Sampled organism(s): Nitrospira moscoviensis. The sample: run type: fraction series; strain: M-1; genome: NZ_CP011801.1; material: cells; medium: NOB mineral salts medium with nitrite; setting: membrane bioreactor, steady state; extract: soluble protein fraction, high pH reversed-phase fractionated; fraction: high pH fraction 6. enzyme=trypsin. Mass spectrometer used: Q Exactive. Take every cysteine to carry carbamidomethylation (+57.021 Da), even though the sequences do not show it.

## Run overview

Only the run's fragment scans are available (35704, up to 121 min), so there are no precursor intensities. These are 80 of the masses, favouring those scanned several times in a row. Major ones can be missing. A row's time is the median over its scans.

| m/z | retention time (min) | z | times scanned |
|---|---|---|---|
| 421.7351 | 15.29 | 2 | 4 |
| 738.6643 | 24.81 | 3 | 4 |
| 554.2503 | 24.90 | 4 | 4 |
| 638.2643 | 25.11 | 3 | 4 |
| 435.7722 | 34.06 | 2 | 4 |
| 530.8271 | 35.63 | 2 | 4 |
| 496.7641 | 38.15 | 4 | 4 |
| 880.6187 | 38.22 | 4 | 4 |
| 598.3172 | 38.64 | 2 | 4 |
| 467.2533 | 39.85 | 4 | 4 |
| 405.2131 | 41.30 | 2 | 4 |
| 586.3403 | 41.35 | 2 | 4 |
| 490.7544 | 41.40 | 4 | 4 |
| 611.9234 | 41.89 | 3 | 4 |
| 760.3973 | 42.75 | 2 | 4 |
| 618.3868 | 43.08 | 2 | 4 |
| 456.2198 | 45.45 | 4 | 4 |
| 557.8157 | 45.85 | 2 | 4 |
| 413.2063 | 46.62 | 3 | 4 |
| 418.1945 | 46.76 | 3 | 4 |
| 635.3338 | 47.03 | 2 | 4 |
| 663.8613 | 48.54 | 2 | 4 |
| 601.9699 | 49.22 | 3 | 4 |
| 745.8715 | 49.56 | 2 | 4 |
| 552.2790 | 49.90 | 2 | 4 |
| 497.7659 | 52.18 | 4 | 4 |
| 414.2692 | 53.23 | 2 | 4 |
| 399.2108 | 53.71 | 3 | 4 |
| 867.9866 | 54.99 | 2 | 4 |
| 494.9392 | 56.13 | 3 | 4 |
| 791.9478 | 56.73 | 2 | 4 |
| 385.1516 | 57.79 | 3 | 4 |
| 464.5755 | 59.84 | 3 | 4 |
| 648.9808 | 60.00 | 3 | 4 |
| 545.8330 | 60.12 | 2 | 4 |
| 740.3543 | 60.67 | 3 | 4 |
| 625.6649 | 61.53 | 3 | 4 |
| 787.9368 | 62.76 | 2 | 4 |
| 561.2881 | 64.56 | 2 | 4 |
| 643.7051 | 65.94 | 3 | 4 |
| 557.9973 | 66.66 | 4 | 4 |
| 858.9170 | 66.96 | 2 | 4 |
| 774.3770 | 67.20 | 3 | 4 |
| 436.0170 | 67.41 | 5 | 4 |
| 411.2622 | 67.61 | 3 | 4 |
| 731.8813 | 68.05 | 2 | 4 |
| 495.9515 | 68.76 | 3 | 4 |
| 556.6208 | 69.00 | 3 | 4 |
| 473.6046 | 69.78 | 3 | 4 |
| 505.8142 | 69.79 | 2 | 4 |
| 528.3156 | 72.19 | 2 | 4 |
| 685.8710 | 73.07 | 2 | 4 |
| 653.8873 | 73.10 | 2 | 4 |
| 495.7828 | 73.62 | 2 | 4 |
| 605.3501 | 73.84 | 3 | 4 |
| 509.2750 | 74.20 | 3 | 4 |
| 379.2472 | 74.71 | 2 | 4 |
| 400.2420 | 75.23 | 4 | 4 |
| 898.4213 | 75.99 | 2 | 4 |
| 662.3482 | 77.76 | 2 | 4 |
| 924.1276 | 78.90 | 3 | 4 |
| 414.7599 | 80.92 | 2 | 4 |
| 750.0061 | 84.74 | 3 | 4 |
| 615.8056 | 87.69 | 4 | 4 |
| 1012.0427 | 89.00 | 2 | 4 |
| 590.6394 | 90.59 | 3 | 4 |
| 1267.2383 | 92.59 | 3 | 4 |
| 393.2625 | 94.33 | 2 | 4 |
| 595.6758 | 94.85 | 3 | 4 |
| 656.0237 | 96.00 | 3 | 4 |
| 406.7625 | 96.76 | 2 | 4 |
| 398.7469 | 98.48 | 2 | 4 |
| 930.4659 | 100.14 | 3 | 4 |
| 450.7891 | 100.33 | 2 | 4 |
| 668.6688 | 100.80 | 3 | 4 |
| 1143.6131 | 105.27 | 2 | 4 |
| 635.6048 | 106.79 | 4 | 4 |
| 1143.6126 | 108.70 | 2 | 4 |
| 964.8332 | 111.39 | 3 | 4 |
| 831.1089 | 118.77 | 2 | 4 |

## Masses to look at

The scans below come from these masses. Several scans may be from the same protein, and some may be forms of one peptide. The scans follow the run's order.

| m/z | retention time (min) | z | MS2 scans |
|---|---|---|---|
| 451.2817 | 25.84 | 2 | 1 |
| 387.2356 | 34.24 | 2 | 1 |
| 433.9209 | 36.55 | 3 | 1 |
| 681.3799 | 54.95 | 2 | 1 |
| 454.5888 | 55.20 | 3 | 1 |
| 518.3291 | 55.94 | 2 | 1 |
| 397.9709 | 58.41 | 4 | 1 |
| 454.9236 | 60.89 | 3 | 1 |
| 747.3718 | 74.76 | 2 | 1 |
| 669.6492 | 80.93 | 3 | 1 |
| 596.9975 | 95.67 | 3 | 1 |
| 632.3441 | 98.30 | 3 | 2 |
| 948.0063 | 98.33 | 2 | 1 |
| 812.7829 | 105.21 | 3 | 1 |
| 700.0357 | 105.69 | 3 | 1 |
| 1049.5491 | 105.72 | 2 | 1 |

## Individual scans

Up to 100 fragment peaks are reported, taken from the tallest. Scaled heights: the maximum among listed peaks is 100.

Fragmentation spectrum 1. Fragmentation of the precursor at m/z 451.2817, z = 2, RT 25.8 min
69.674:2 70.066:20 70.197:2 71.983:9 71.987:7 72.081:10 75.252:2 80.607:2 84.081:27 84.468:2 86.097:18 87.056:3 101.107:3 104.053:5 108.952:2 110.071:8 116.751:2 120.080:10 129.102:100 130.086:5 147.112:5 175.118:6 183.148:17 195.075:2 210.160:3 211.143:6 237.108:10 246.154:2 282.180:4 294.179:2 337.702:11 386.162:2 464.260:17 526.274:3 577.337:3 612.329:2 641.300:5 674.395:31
Peak annotations: 674.395 is y6; 84.081 is imm. K-NH3; 70.066 is imm. P; 86.097 is imm. L/I; 464.260 is y4; 337.702 is y6++; 72.081 is imm. V; 120.080 is imm. F; 211.143 is b2-NH3; 175.118 is y1; 282.180 is PIA internal; 210.160 is b2-H2O; 577.337 is y5; 101.107 is a1; 246.154 is y2
Proposed peptide: KVPIAFAR - 0.99

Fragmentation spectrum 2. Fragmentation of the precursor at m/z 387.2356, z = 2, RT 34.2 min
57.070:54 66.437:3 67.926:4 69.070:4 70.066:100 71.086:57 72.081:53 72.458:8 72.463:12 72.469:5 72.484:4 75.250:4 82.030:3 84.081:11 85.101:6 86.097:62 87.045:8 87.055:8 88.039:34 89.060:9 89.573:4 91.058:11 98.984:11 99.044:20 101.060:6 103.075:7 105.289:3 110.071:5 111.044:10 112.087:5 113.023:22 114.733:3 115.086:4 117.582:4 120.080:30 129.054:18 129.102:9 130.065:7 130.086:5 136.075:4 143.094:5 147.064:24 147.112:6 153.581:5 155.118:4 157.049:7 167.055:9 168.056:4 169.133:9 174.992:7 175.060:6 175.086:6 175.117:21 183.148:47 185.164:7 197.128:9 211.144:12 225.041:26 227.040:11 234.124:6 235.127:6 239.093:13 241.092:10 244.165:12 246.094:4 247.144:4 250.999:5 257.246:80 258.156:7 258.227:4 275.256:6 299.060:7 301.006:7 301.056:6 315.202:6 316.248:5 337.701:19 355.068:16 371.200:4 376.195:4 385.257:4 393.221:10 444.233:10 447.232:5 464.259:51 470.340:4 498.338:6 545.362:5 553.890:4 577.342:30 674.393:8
Against scan 1, this peptide measures about 128.09 Da lighter. Shared peaks include that scan's y1, y4, y5, y6 and y6++.
Peak annotations: 70.066 is imm. P; 86.097 is imm. L/I; 72.081 is imm. V; 464.259 is y4; 120.080 is imm. F; 577.342 is y5; 175.117 is y1; 337.701 is y6++; 393.221 is y3; 197.128 is b2; 169.133 is a2; 674.393 is y6; 447.232 is y4-NH3; 112.087 is imm. R-NH3; 376.195 is y3-NH3
Proposed peptide: VPIAFAR - 0.99

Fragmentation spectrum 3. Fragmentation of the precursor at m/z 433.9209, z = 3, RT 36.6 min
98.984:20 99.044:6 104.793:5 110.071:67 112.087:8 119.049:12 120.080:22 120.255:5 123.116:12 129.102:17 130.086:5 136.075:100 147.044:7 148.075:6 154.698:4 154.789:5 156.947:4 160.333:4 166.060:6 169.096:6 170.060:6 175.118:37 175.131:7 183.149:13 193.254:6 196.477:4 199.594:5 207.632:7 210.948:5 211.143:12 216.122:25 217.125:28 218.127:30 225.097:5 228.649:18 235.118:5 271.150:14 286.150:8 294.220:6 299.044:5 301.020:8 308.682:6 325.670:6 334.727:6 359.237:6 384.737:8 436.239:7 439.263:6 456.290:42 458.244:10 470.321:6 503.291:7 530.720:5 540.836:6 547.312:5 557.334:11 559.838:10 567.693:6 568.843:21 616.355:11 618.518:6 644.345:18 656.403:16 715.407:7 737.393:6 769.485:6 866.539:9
Peak annotations: 136.075 is imm. Y; 456.290 is y4; 175.118 is y1; 568.843 is y11++; 228.649 is y4++; 644.345 is b6; 656.403 is y6; 271.150 is GGR internal; 557.334 is y5; 616.355 is a6; 559.838 is y11-H2O++; 866.539 is y8; 112.087 is imm. R-NH3; 439.263 is y4-NH3; 769.485 is y7; 359.237 is y3
Proposed peptide: YGGRPLVTPALR - 0.99

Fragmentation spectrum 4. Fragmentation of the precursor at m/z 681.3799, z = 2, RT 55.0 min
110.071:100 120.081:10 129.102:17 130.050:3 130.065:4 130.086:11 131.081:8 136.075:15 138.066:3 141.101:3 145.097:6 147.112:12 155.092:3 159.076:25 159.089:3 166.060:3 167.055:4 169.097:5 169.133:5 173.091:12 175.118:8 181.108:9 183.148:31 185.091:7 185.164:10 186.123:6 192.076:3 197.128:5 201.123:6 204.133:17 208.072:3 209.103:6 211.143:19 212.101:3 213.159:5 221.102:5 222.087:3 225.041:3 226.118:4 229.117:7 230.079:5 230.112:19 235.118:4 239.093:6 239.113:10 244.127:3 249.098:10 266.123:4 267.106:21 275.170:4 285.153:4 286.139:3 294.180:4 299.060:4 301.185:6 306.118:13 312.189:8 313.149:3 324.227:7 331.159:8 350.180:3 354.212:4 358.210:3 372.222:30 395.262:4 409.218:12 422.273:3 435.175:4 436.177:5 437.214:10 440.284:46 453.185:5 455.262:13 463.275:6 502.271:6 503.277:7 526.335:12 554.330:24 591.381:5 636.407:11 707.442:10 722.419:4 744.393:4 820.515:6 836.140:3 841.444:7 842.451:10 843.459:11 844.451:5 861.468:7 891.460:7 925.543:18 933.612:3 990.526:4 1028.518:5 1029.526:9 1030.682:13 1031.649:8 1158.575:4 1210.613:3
Peak annotations: 110.071 is imm. H; 372.222 is y4; 554.330 is PPLFV internal; 925.543 is y9; 129.102 is y1-H2O; 204.133 is y2; 455.262 is PPLF internal; 147.112 is y1; 409.218 is a4; 130.086 is y1-NH3; 120.081 is imm. F; 437.214 is b4; 229.117 is b2; 891.460 is b8; 201.123 is a2; 463.275 is y9++; 186.123 is y2-H2O; 275.170 is y3; 990.526 is b9; 354.212 is y4-H2O; 744.393 is b7; 226.118 is PAG internal; 358.210 is PLF internal
Proposed peptide: DIAHPPLFVPAGK - 0.99
Further peaks fit a co-eluting peptide: SAATPLLAPVPPVK, 2+, precursor 680.91. Ions: 159.076 is b2; 230.112 is b3; 331.159 is b4; 440.284 is y4; 636.407 is y6; 707.442 is y7; 933.612 is y9

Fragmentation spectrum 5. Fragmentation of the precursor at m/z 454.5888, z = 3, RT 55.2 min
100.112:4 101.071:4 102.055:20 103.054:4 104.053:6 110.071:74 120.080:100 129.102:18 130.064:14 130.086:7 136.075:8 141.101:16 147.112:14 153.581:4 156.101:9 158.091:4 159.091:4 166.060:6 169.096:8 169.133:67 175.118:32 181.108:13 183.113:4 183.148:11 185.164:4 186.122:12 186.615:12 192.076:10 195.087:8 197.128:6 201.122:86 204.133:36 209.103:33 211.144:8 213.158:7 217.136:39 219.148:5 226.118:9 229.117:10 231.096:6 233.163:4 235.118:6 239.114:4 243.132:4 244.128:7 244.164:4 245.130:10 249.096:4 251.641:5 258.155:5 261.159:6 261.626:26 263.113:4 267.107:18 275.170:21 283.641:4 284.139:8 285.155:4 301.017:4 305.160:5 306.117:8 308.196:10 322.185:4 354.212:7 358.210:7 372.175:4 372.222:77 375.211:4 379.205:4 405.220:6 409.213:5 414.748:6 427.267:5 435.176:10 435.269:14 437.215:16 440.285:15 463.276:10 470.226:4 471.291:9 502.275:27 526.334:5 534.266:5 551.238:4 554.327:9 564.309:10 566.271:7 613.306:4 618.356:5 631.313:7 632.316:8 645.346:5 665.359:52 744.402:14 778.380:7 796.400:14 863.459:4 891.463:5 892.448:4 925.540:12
Same neutral mass as scan 4, at another charge and at about the same time. Shared peaks include that scan's b7, b8, y1, y2, y3, y4, y9 and y9++.
Peak annotations: 120.080 is imm. F; 201.122 is a2; 372.222 is y4; 110.071 is imm. H; 204.133 is y2; 275.170 is y3; 129.102 is y1-H2O; 437.215 is b4; 744.402 is b7; 147.112 is y1; 925.540 is y9; 186.122 is y2-H2O; 186.615 is y4++; 463.276 is y9++; 229.117 is b2; 308.196 is PPL internal; 554.327 is PPLFV internal; 471.291 is y5; 226.118 is PAG internal; 354.212 is y4-H2O; 631.313 is b6; 130.086 is y1-NH3; 358.210 is PLF internal; 414.748 is y8++; 618.356 is y6; 891.463 is b8; 534.266 is b5; 613.306 is b6-H2O; 322.185 is IAH internal
Proposed peptide: DIAHPPLFVPAGK - 0.99

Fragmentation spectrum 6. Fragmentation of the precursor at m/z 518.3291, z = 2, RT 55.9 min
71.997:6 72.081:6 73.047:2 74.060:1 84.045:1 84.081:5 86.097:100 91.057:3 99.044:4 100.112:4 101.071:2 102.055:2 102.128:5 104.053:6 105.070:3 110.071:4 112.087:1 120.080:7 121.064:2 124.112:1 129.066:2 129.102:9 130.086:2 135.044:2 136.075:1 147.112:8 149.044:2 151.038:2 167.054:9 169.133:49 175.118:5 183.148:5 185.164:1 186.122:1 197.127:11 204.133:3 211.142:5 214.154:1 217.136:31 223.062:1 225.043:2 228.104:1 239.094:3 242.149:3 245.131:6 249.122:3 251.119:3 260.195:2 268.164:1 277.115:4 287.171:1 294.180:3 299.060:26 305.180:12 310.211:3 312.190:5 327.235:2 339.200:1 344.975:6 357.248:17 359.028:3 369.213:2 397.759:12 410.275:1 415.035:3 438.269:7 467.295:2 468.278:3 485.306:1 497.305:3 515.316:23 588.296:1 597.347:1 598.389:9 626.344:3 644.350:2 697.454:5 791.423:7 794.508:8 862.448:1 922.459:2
Peak annotations: 86.097 is imm. L/I; 357.248 is y3; 397.759 is y7++; 129.102 is y1-H2O; 598.389 is y5; 147.112 is y1; 794.508 is y7; 438.269 is b5; 72.081 is imm. V; 697.454 is y6; 84.081 is imm. K-NH3; 310.211 is IPV internal; 242.149 is b3; 468.278 is y4-NH3; 130.086 is y1-NH3; 101.071 is a2; 129.066 is b2; 467.295 is y4-H2O; 260.195 is y2; 410.275 is a5; 214.154 is a3; 84.045 is imm. Q-NH3; 485.306 is y4; 339.200 is b4; 268.164 is GIP internal
Proposed peptide: AGIPVLQPLK - 0.99

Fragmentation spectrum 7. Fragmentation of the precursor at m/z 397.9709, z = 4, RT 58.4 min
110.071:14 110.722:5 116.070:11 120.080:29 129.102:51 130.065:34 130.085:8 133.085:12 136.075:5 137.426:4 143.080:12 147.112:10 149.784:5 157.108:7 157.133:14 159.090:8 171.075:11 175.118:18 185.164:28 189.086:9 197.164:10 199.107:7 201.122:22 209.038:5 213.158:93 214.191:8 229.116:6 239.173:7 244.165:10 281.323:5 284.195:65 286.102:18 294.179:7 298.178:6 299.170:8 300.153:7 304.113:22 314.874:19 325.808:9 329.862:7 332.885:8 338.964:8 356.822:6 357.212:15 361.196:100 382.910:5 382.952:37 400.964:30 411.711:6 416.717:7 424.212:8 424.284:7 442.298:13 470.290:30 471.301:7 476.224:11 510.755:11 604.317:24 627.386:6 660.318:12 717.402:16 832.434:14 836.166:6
Peak annotations: 361.196 is y2; 470.290 is b4; 604.317 is y4; 304.113 is STD internal; 175.118 is y1; 286.102 is STD-H2O internal; 717.402 is y5; 357.212 is b3; 832.434 is y6; 442.298 is a4; 476.224 is y3; 510.755 is y8++; 214.191 is a2; 159.090 is imm. W; 157.108 is y1-H2O; 416.717 is y6++
Proposed peptide: KLDLVSTDIKDWR - 0.99

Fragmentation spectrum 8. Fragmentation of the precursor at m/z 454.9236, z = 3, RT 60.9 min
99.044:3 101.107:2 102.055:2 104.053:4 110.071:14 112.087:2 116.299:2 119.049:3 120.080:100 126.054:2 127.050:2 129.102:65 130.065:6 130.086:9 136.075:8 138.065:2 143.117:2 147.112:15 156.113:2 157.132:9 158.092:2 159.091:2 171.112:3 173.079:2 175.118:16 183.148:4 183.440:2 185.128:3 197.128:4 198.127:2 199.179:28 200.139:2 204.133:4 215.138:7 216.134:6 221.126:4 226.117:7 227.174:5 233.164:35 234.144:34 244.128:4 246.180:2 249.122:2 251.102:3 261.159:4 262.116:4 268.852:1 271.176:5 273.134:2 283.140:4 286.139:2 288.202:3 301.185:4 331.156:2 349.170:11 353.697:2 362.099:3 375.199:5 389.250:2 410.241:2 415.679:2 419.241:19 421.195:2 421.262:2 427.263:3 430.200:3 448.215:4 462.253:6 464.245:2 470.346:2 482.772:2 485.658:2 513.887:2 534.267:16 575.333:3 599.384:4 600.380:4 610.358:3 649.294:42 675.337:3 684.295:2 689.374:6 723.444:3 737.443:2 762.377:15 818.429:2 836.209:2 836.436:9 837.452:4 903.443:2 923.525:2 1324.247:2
Peak annotations: 120.080 is imm. F; 129.102 is y1-H2O; 234.144 is y2; 199.179 is a2; 147.112 is y1; 349.170 is y3; 130.086 is y1-NH3; 836.436 is y7; 462.253 is y4; 689.374 is y6; 216.134 is y2-H2O; 227.174 is b2; 375.199 is FNL internal; 448.215 is GDKF internal; 575.333 is y5; 286.139 is LGD internal; 101.107 is imm. K; 818.429 is y7-H2O; 482.772 is y8++; 331.156 is y3-H2O
Proposed peptide: ILGDKFNLLDSK - 0.99
Further peaks fit a co-eluting peptide: FLDDMLR, 2+, precursor 455.23. Ions: 175.118 is y1; 261.159 is b2; 288.202 is y2; 419.241 is y3; 534.267 is y4; 649.294 is y5; 762.377 is y6

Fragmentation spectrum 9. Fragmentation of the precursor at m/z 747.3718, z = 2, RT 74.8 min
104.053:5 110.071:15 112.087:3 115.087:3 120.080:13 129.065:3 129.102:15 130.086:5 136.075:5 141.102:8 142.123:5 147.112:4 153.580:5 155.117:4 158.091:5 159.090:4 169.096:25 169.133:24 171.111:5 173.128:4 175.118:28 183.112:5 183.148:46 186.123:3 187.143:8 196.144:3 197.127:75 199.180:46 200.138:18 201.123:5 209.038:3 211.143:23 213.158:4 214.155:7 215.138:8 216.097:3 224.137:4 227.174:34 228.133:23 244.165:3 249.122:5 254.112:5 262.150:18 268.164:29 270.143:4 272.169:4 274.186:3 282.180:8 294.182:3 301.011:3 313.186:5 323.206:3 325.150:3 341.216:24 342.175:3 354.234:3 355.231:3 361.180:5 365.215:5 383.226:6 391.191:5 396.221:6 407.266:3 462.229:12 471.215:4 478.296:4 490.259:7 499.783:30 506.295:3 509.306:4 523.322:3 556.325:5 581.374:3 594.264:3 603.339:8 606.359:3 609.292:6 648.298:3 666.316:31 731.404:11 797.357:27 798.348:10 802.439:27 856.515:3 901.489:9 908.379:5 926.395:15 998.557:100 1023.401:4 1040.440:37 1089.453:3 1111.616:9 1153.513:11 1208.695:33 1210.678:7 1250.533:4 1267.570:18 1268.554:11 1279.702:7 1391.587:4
Peak annotations: 199.180 is a2; 1040.440 is y9; 227.174 is b2; 666.316 is y6; 175.118 is y1; 797.357 is y7; 341.216 is b3; 1267.570 is y11; 926.395 is y8; 120.080 is imm. F; 462.229 is y4; 1153.513 is y10; 609.292 is y5; 361.180 is y3; 158.091 is y1-NH3; 104.053 is imm. M; 908.379 is y8-H2O; 471.215 is NLNE internal; 1250.533 is y11-NH3; 342.175 is NLN internal; 112.087 is imm. R-NH3; 325.150 is y6-NH3++; 323.206 is b3-H2O
Proposed peptide: LLNLNEMGFTGER - 0.99
Further peaks fit a co-eluting peptide: ITAPLPVAQLVESR, 2+, precursor 747.44. Ions: 215.138 is b2; 262.150 is y2; 383.226 is b4; 391.191 is y3; 490.259 is y4; 603.339 is y5; 731.404 is y6; 802.439 is y7; 998.557 is y9; 1208.695 is y11

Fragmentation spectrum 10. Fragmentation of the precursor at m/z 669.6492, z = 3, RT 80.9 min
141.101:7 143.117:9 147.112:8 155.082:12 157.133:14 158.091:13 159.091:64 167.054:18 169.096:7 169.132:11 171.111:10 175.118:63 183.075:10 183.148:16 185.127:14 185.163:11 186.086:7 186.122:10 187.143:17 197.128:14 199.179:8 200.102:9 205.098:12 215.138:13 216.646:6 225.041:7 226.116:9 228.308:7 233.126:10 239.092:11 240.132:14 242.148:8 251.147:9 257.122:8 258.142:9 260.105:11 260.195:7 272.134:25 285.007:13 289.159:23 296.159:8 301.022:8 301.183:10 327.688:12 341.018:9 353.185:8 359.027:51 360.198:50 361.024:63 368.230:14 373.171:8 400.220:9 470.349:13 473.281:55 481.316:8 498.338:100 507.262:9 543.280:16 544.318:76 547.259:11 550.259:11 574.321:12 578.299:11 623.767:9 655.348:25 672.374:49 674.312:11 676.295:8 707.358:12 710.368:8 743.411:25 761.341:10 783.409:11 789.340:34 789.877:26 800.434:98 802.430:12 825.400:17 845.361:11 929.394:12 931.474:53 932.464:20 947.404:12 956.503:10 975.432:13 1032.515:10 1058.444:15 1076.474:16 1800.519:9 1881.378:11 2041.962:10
Peak annotations: 800.434 is y8; 544.318 is y5; 159.091 is imm. W; 175.118 is y1; 473.281 is y4; 931.474 is y9; 360.198 is y3; 672.374 is y6; 789.340 is b7; 272.134 is y2-NH3; 743.411 is y7; 655.348 is y6-NH3; 289.159 is y2; 543.280 is b5; 1076.474 is b9; 1058.444 is b9-H2O; 157.133 is AL-CO internal; 240.132 is b2-H2O; 185.127 is AL internal; 975.432 is b8; 158.091 is y1-NH3; 783.409 is y8-NH3; 674.312 is b6; 260.105 is MGA internal; 1032.515 is y10; 171.111 is GL internal; 200.102 is AQ internal; 623.767 is b11-H2O++; 258.142 is b2; 143.117 is GL-CO internal; 257.122 is GAQ internal; 373.171 is b3; 186.086 is AN internal
Proposed peptide: KEDGLMDWTMGAQALANR - 0.99

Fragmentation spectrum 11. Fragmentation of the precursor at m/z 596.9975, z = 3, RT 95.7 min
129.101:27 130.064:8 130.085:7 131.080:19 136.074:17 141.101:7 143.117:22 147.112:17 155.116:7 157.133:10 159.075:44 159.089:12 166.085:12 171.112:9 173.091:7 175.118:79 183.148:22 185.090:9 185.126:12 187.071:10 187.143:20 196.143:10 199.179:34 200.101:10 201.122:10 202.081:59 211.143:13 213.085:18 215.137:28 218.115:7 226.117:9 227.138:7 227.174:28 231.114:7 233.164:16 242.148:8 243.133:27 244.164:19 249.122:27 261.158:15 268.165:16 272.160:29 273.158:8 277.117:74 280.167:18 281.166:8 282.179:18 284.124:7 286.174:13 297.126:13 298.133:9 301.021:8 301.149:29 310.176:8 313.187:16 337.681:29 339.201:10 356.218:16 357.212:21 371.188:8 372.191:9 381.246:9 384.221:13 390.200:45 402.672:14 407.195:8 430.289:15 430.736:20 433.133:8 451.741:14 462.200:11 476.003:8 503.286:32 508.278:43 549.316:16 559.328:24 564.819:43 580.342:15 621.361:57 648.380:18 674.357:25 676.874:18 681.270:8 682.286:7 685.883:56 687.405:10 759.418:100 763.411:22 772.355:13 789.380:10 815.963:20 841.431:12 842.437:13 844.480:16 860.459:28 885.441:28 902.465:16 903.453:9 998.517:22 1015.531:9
Peak annotations: 759.418 is y12++; 175.118 is y1; 621.361 is y10++; 685.883 is y11++; 390.200 is IFE internal; 159.075 is b2; 508.278 is y8++; 564.819 is y9++; 503.286 is IFEL internal; 272.160 is b3; 337.681 is y5++; 885.441 is y7-NH3; 674.357 is y5; 559.328 is y4; 998.517 is y8-NH3; 815.963 is y13++; 131.080 is a2; 244.164 is a3; 676.874 is y11-H2O++; 280.167 is y4++; 902.465 is y7; 356.218 is ELL internal; 430.289 is y3; 451.741 is y7++; 772.355 is y6-NH3; 789.380 is y6; 372.191 is IFE-H2O internal
Proposed peptide: TGIFELLILDDEVRR - 0.99

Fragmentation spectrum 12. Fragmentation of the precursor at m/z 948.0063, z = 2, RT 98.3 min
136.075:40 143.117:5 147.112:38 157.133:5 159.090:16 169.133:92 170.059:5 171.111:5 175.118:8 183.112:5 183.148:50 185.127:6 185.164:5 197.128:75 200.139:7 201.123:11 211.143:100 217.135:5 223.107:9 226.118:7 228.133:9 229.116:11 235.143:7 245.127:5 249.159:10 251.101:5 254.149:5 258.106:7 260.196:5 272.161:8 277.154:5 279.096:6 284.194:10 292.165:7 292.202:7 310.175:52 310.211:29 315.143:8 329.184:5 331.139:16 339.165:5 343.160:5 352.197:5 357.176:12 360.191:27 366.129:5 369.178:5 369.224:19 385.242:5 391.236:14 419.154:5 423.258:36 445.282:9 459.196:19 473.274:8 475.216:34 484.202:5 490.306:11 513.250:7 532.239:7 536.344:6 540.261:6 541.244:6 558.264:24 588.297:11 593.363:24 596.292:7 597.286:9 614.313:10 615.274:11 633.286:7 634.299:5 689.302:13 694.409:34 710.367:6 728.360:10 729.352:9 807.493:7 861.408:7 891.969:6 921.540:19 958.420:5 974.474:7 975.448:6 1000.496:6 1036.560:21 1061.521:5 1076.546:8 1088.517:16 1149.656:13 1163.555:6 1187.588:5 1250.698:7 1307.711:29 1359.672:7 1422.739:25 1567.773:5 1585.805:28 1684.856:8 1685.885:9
Peak annotations: 211.143 is b2; 169.133 is PV-CO internal; 197.128 is PV internal; 310.175 is y2; 183.148 is a2; 136.075 is imm. Y; 147.112 is y1; 423.258 is y3; 694.409 is y6; 475.216 is PVYD internal; 310.211 is b3; 1307.711 is y12; 1585.805 is y14; 360.191 is PVY internal; 1422.739 is y13; 593.363 is y5; 1036.560 is y9; 921.540 is y8; 1088.517 is b10; 1149.656 is y10; 588.297 is b5; 229.116 is LD internal; 201.123 is LD-CO internal; 284.194 is GIL internal; 249.159 is LY-CO internal; 728.360 is b7-H2O; 228.133 is NI internal; 445.282 is a4; 272.161 is GTL internal; 473.274 is b4; 1684.856 is y15; 974.474 is b9; 200.139 is NI-CO internal; 1359.672 is b13; 1250.698 is y11; 633.286 is PVYDGT internal; 807.493 is y7; 292.202 is b3-H2O; 532.239 is PVYDG internal; 292.165 is y2-H2O; 279.096 is YD internal; 536.344 is y4; 343.160 is LDN internal; 385.242 is ITGI internal; 277.154 is LY internal; 251.101 is YD-CO internal; 254.149 is GTL-H2O internal; 171.111 is GI internal; 143.117 is GI-CO internal
Proposed peptide: IPVYDGTLDNITGILYK - 0.99

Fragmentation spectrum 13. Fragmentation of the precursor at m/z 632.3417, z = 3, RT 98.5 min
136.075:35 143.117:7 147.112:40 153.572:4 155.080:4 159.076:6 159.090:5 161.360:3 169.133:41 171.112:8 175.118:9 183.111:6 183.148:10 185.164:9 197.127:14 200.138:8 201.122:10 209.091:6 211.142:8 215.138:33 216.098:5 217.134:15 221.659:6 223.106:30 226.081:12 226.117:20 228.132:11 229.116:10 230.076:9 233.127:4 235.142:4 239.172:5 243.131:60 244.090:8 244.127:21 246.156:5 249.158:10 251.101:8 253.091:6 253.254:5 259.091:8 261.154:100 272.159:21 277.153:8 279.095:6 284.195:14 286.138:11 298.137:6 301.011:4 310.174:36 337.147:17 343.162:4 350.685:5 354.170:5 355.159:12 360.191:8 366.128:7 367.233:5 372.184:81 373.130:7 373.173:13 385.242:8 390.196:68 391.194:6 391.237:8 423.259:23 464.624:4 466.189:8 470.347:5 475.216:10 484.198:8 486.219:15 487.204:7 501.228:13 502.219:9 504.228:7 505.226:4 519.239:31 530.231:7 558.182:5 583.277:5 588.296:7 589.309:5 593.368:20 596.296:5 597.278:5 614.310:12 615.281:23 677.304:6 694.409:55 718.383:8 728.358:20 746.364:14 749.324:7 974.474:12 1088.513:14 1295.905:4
The same neutral mass as scan 12, at another charge and at about the same time. Recurring here: scan 12's b5, b9, b10, y1, y2, y3, y5 and y6.
Peak annotations: 694.409 is y6; 147.112 is y1; 310.174 is y2; 136.075 is imm. Y; 423.259 is y3; 272.159 is GTL internal; 728.358 is b7-H2O; 593.368 is y5; 284.195 is GIL internal; 746.364 is b7; 1088.513 is b10; 974.474 is b9; 183.148 is a2; 475.216 is PVYD internal; 211.142 is b2; 385.242 is ITGI internal; 360.191 is PVY internal; 588.296 is b5
Proposed peptide: IPVYDGTLDNITGILYK - 0.99

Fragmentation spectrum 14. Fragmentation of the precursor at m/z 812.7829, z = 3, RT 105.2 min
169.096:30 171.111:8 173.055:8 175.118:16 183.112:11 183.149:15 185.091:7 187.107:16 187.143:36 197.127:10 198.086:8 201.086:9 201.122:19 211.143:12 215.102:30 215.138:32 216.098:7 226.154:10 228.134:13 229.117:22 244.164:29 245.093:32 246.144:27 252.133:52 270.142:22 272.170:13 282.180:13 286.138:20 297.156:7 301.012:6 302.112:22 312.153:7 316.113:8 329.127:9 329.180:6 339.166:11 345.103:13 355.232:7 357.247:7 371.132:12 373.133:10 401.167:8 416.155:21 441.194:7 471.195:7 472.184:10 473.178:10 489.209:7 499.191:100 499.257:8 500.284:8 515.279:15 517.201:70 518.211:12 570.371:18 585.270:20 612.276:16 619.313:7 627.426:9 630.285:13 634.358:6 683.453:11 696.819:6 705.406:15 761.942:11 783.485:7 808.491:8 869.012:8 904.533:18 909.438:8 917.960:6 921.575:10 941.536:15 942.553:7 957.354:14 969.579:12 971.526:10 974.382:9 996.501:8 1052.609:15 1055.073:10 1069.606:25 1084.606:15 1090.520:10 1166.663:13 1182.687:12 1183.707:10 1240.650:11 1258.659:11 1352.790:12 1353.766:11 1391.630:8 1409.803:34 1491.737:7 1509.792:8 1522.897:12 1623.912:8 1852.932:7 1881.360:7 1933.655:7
Peak annotations: 1409.803 is y13; 215.102 is b2; 244.164 is y2; 1069.606 is y9; 904.533 is y17++; 570.371 is y5; 187.107 is a2; 705.406 is y13++; 941.536 is y8; 1352.790 is y12; 1522.897 is y14; 1182.687 is y10; 683.453 is y6; 761.942 is y14++; 1055.073 is y20++; 226.154 is y2-H2O; 869.012 is y16++; 1623.912 is y15; 357.247 is y3
Proposed peptide: VDLGDEALTIGGLIQEELGRIPK - 0.99

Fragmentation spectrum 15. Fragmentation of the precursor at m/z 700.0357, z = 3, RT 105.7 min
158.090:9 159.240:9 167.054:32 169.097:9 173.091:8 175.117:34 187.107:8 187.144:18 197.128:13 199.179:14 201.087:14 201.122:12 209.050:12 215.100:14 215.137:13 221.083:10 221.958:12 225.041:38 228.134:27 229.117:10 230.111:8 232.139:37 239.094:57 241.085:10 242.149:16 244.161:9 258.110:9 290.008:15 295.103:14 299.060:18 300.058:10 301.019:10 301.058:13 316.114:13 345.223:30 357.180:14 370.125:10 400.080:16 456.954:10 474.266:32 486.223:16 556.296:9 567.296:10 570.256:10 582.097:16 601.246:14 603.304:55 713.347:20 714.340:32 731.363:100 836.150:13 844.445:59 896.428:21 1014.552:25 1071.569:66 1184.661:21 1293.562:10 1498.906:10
Compared with scan 14, the neutral mass is about 338.24 Da lighter. Shared peaks include that scan's b2. Moved by the same mass: scan 14's y8 to 603.304 (y5 here), y9 to 731.363 (y6 here), y10 to 844.445 (y7 here), y12 to 1014.552 (y9 here), y13 to 1071.569 (y10 here).
Peak annotations: 731.363 is y6; 1071.569 is y10; 844.445 is y7; 603.304 is y5; 232.139 is y2; 175.117 is y1; 474.266 is y4; 714.340 is y6-NH3; 345.223 is y3; 228.134 is IGG internal; 1014.552 is y9; 1184.661 is y11; 896.428 is b9-H2O; 713.347 is y6-H2O; 187.144 is LT-CO internal; 242.149 is IQ internal; 201.087 is EA internal; 357.180 is y6-H2O++; 215.100 is b2; 316.114 is DEA internal; 197.128 is LT-H2O internal; 215.137 is LT internal; 201.122 is DL-CO internal; 229.117 is DL internal; 158.090 is y1-NH3; 187.107 is a2; 173.091 is EA-CO internal
Proposed peptide: VDLGDEALTIGGLIQEELGR - 0.99

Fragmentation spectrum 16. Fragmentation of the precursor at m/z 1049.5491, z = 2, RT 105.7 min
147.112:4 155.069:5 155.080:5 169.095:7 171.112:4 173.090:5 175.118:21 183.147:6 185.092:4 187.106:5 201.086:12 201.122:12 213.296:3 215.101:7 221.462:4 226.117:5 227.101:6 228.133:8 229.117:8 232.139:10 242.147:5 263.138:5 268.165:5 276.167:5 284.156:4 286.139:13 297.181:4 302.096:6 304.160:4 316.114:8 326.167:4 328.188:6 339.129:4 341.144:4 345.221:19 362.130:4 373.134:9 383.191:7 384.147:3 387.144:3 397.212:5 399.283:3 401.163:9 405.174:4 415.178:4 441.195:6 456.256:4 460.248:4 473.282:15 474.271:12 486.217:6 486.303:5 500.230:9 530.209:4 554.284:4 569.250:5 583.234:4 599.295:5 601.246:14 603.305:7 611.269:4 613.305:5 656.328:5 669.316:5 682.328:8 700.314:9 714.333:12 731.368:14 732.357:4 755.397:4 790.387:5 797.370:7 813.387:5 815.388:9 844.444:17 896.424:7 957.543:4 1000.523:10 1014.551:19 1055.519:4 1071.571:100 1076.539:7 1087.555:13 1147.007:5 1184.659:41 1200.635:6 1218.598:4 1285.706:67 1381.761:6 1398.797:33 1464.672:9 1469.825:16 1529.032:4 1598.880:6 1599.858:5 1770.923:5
The same neutral mass as scan 15, at another charge and at about the same time. Shared peaks include that scan's y3, y4, y5, y6, y7, y9, y10 and y11.
Peak annotations: 1071.571 is y10; 1285.706 is y12; 1184.659 is y11; 1398.797 is y13; 175.118 is y1; 1014.551 is y9; 345.221 is y3; 844.444 is y7; 1469.825 is y14; 731.368 is y6; 286.139 is DLG internal; 474.271 is y4; 201.122 is DL-CO internal; 714.333 is y6-NH3; 201.086 is EA internal; 232.139 is y2; 373.134 is GDEA internal; 700.314 is b7; 401.163 is DLGD internal; 500.230 is b5; 229.117 is DL internal; 316.114 is DEA internal; 228.133 is IGG internal; 215.101 is b2; 603.305 is y5; 896.424 is b9-H2O; 302.096 is GDE internal; 328.188 is b3; 1381.761 is y13-NH3; 1598.880 is y15; 187.106 is a2; 1770.923 is y17; 242.147 is IQ internal; 813.387 is b8; 173.090 is EA-CO internal; 415.178 is LGDE internal; 957.543 is y8; 456.256 is y4-H2O; 611.269 is b6-H2O; 171.112 is LG internal
Proposed peptide: VDLGDEALTIGGLIQEELGR - 0.99

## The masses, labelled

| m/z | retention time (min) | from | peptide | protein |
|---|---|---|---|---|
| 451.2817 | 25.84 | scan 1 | KVPIAFAR | gspE |
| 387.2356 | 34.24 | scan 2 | VPIAFAR | gspE |
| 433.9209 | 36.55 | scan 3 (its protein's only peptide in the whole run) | YGGRPLVTPALR | Putative Uroporphyrinogen III synthase HemD (A0A0K2GJX4) (rests on one peptide) |
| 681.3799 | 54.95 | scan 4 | DIAHPPLFVPAGK | HlyC/CorC family transporter (A0A0K2GCM9) |
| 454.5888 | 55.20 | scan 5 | DIAHPPLFVPAGK | HlyC/CorC family transporter (A0A0K2GCM9) |
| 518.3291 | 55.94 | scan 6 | AGIPVLQPLK | fmt |
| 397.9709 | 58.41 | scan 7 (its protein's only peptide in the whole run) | KLDLVSTDIKDWR | rfbF (rests on one peptide) |
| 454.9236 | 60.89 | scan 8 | ILGDKFNLLDSK | gspE |
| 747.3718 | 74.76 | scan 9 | LLNLNEMGFTGER | gspE |
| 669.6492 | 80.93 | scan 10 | KEDGLMDWTMGAQALANR | fmt |
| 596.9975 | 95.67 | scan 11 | TGIFELLILDDEVRR | gspE |
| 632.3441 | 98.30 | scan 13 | IPVYDGTLDNITGILYK | HlyC/CorC family transporter (A0A0K2GCM9) |
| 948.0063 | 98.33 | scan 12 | IPVYDGTLDNITGILYK | HlyC/CorC family transporter (A0A0K2GCM9) |
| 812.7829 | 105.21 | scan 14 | VDLGDEALTIGGLIQEELGRIPK | HlyC/CorC family transporter (A0A0K2GCM9) |
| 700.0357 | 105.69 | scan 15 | VDLGDEALTIGGLIQEELGR | HlyC/CorC family transporter (A0A0K2GCM9) |
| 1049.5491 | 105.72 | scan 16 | VDLGDEALTIGGLIQEELGR | HlyC/CorC family transporter (A0A0K2GCM9) |

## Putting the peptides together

- Scans 1, 2, 8, 9 and 11: 5 peptides of protein-secreting ATPase (gspE, A0A0K2GD48). These scans cover residues 49-60, 118-125, 335-347 and 544-558 of its 609 residues.
- Scans 4, 5, 12, 13, 14, 15 and 16: 4 peptides of HlyC/CorC family transporter (NITMOv2_2300, A0A0K2GCM9). These scans cover residues 233-249, 267-279 and 358-380 of its 424 residues.
- Scans 6 and 10: 2 peptides of Methionyl-tRNA formyltransferase (fmt, A0A0K2G7B3). These scans cover residues 50-59 and 201-218 of its 308 residues.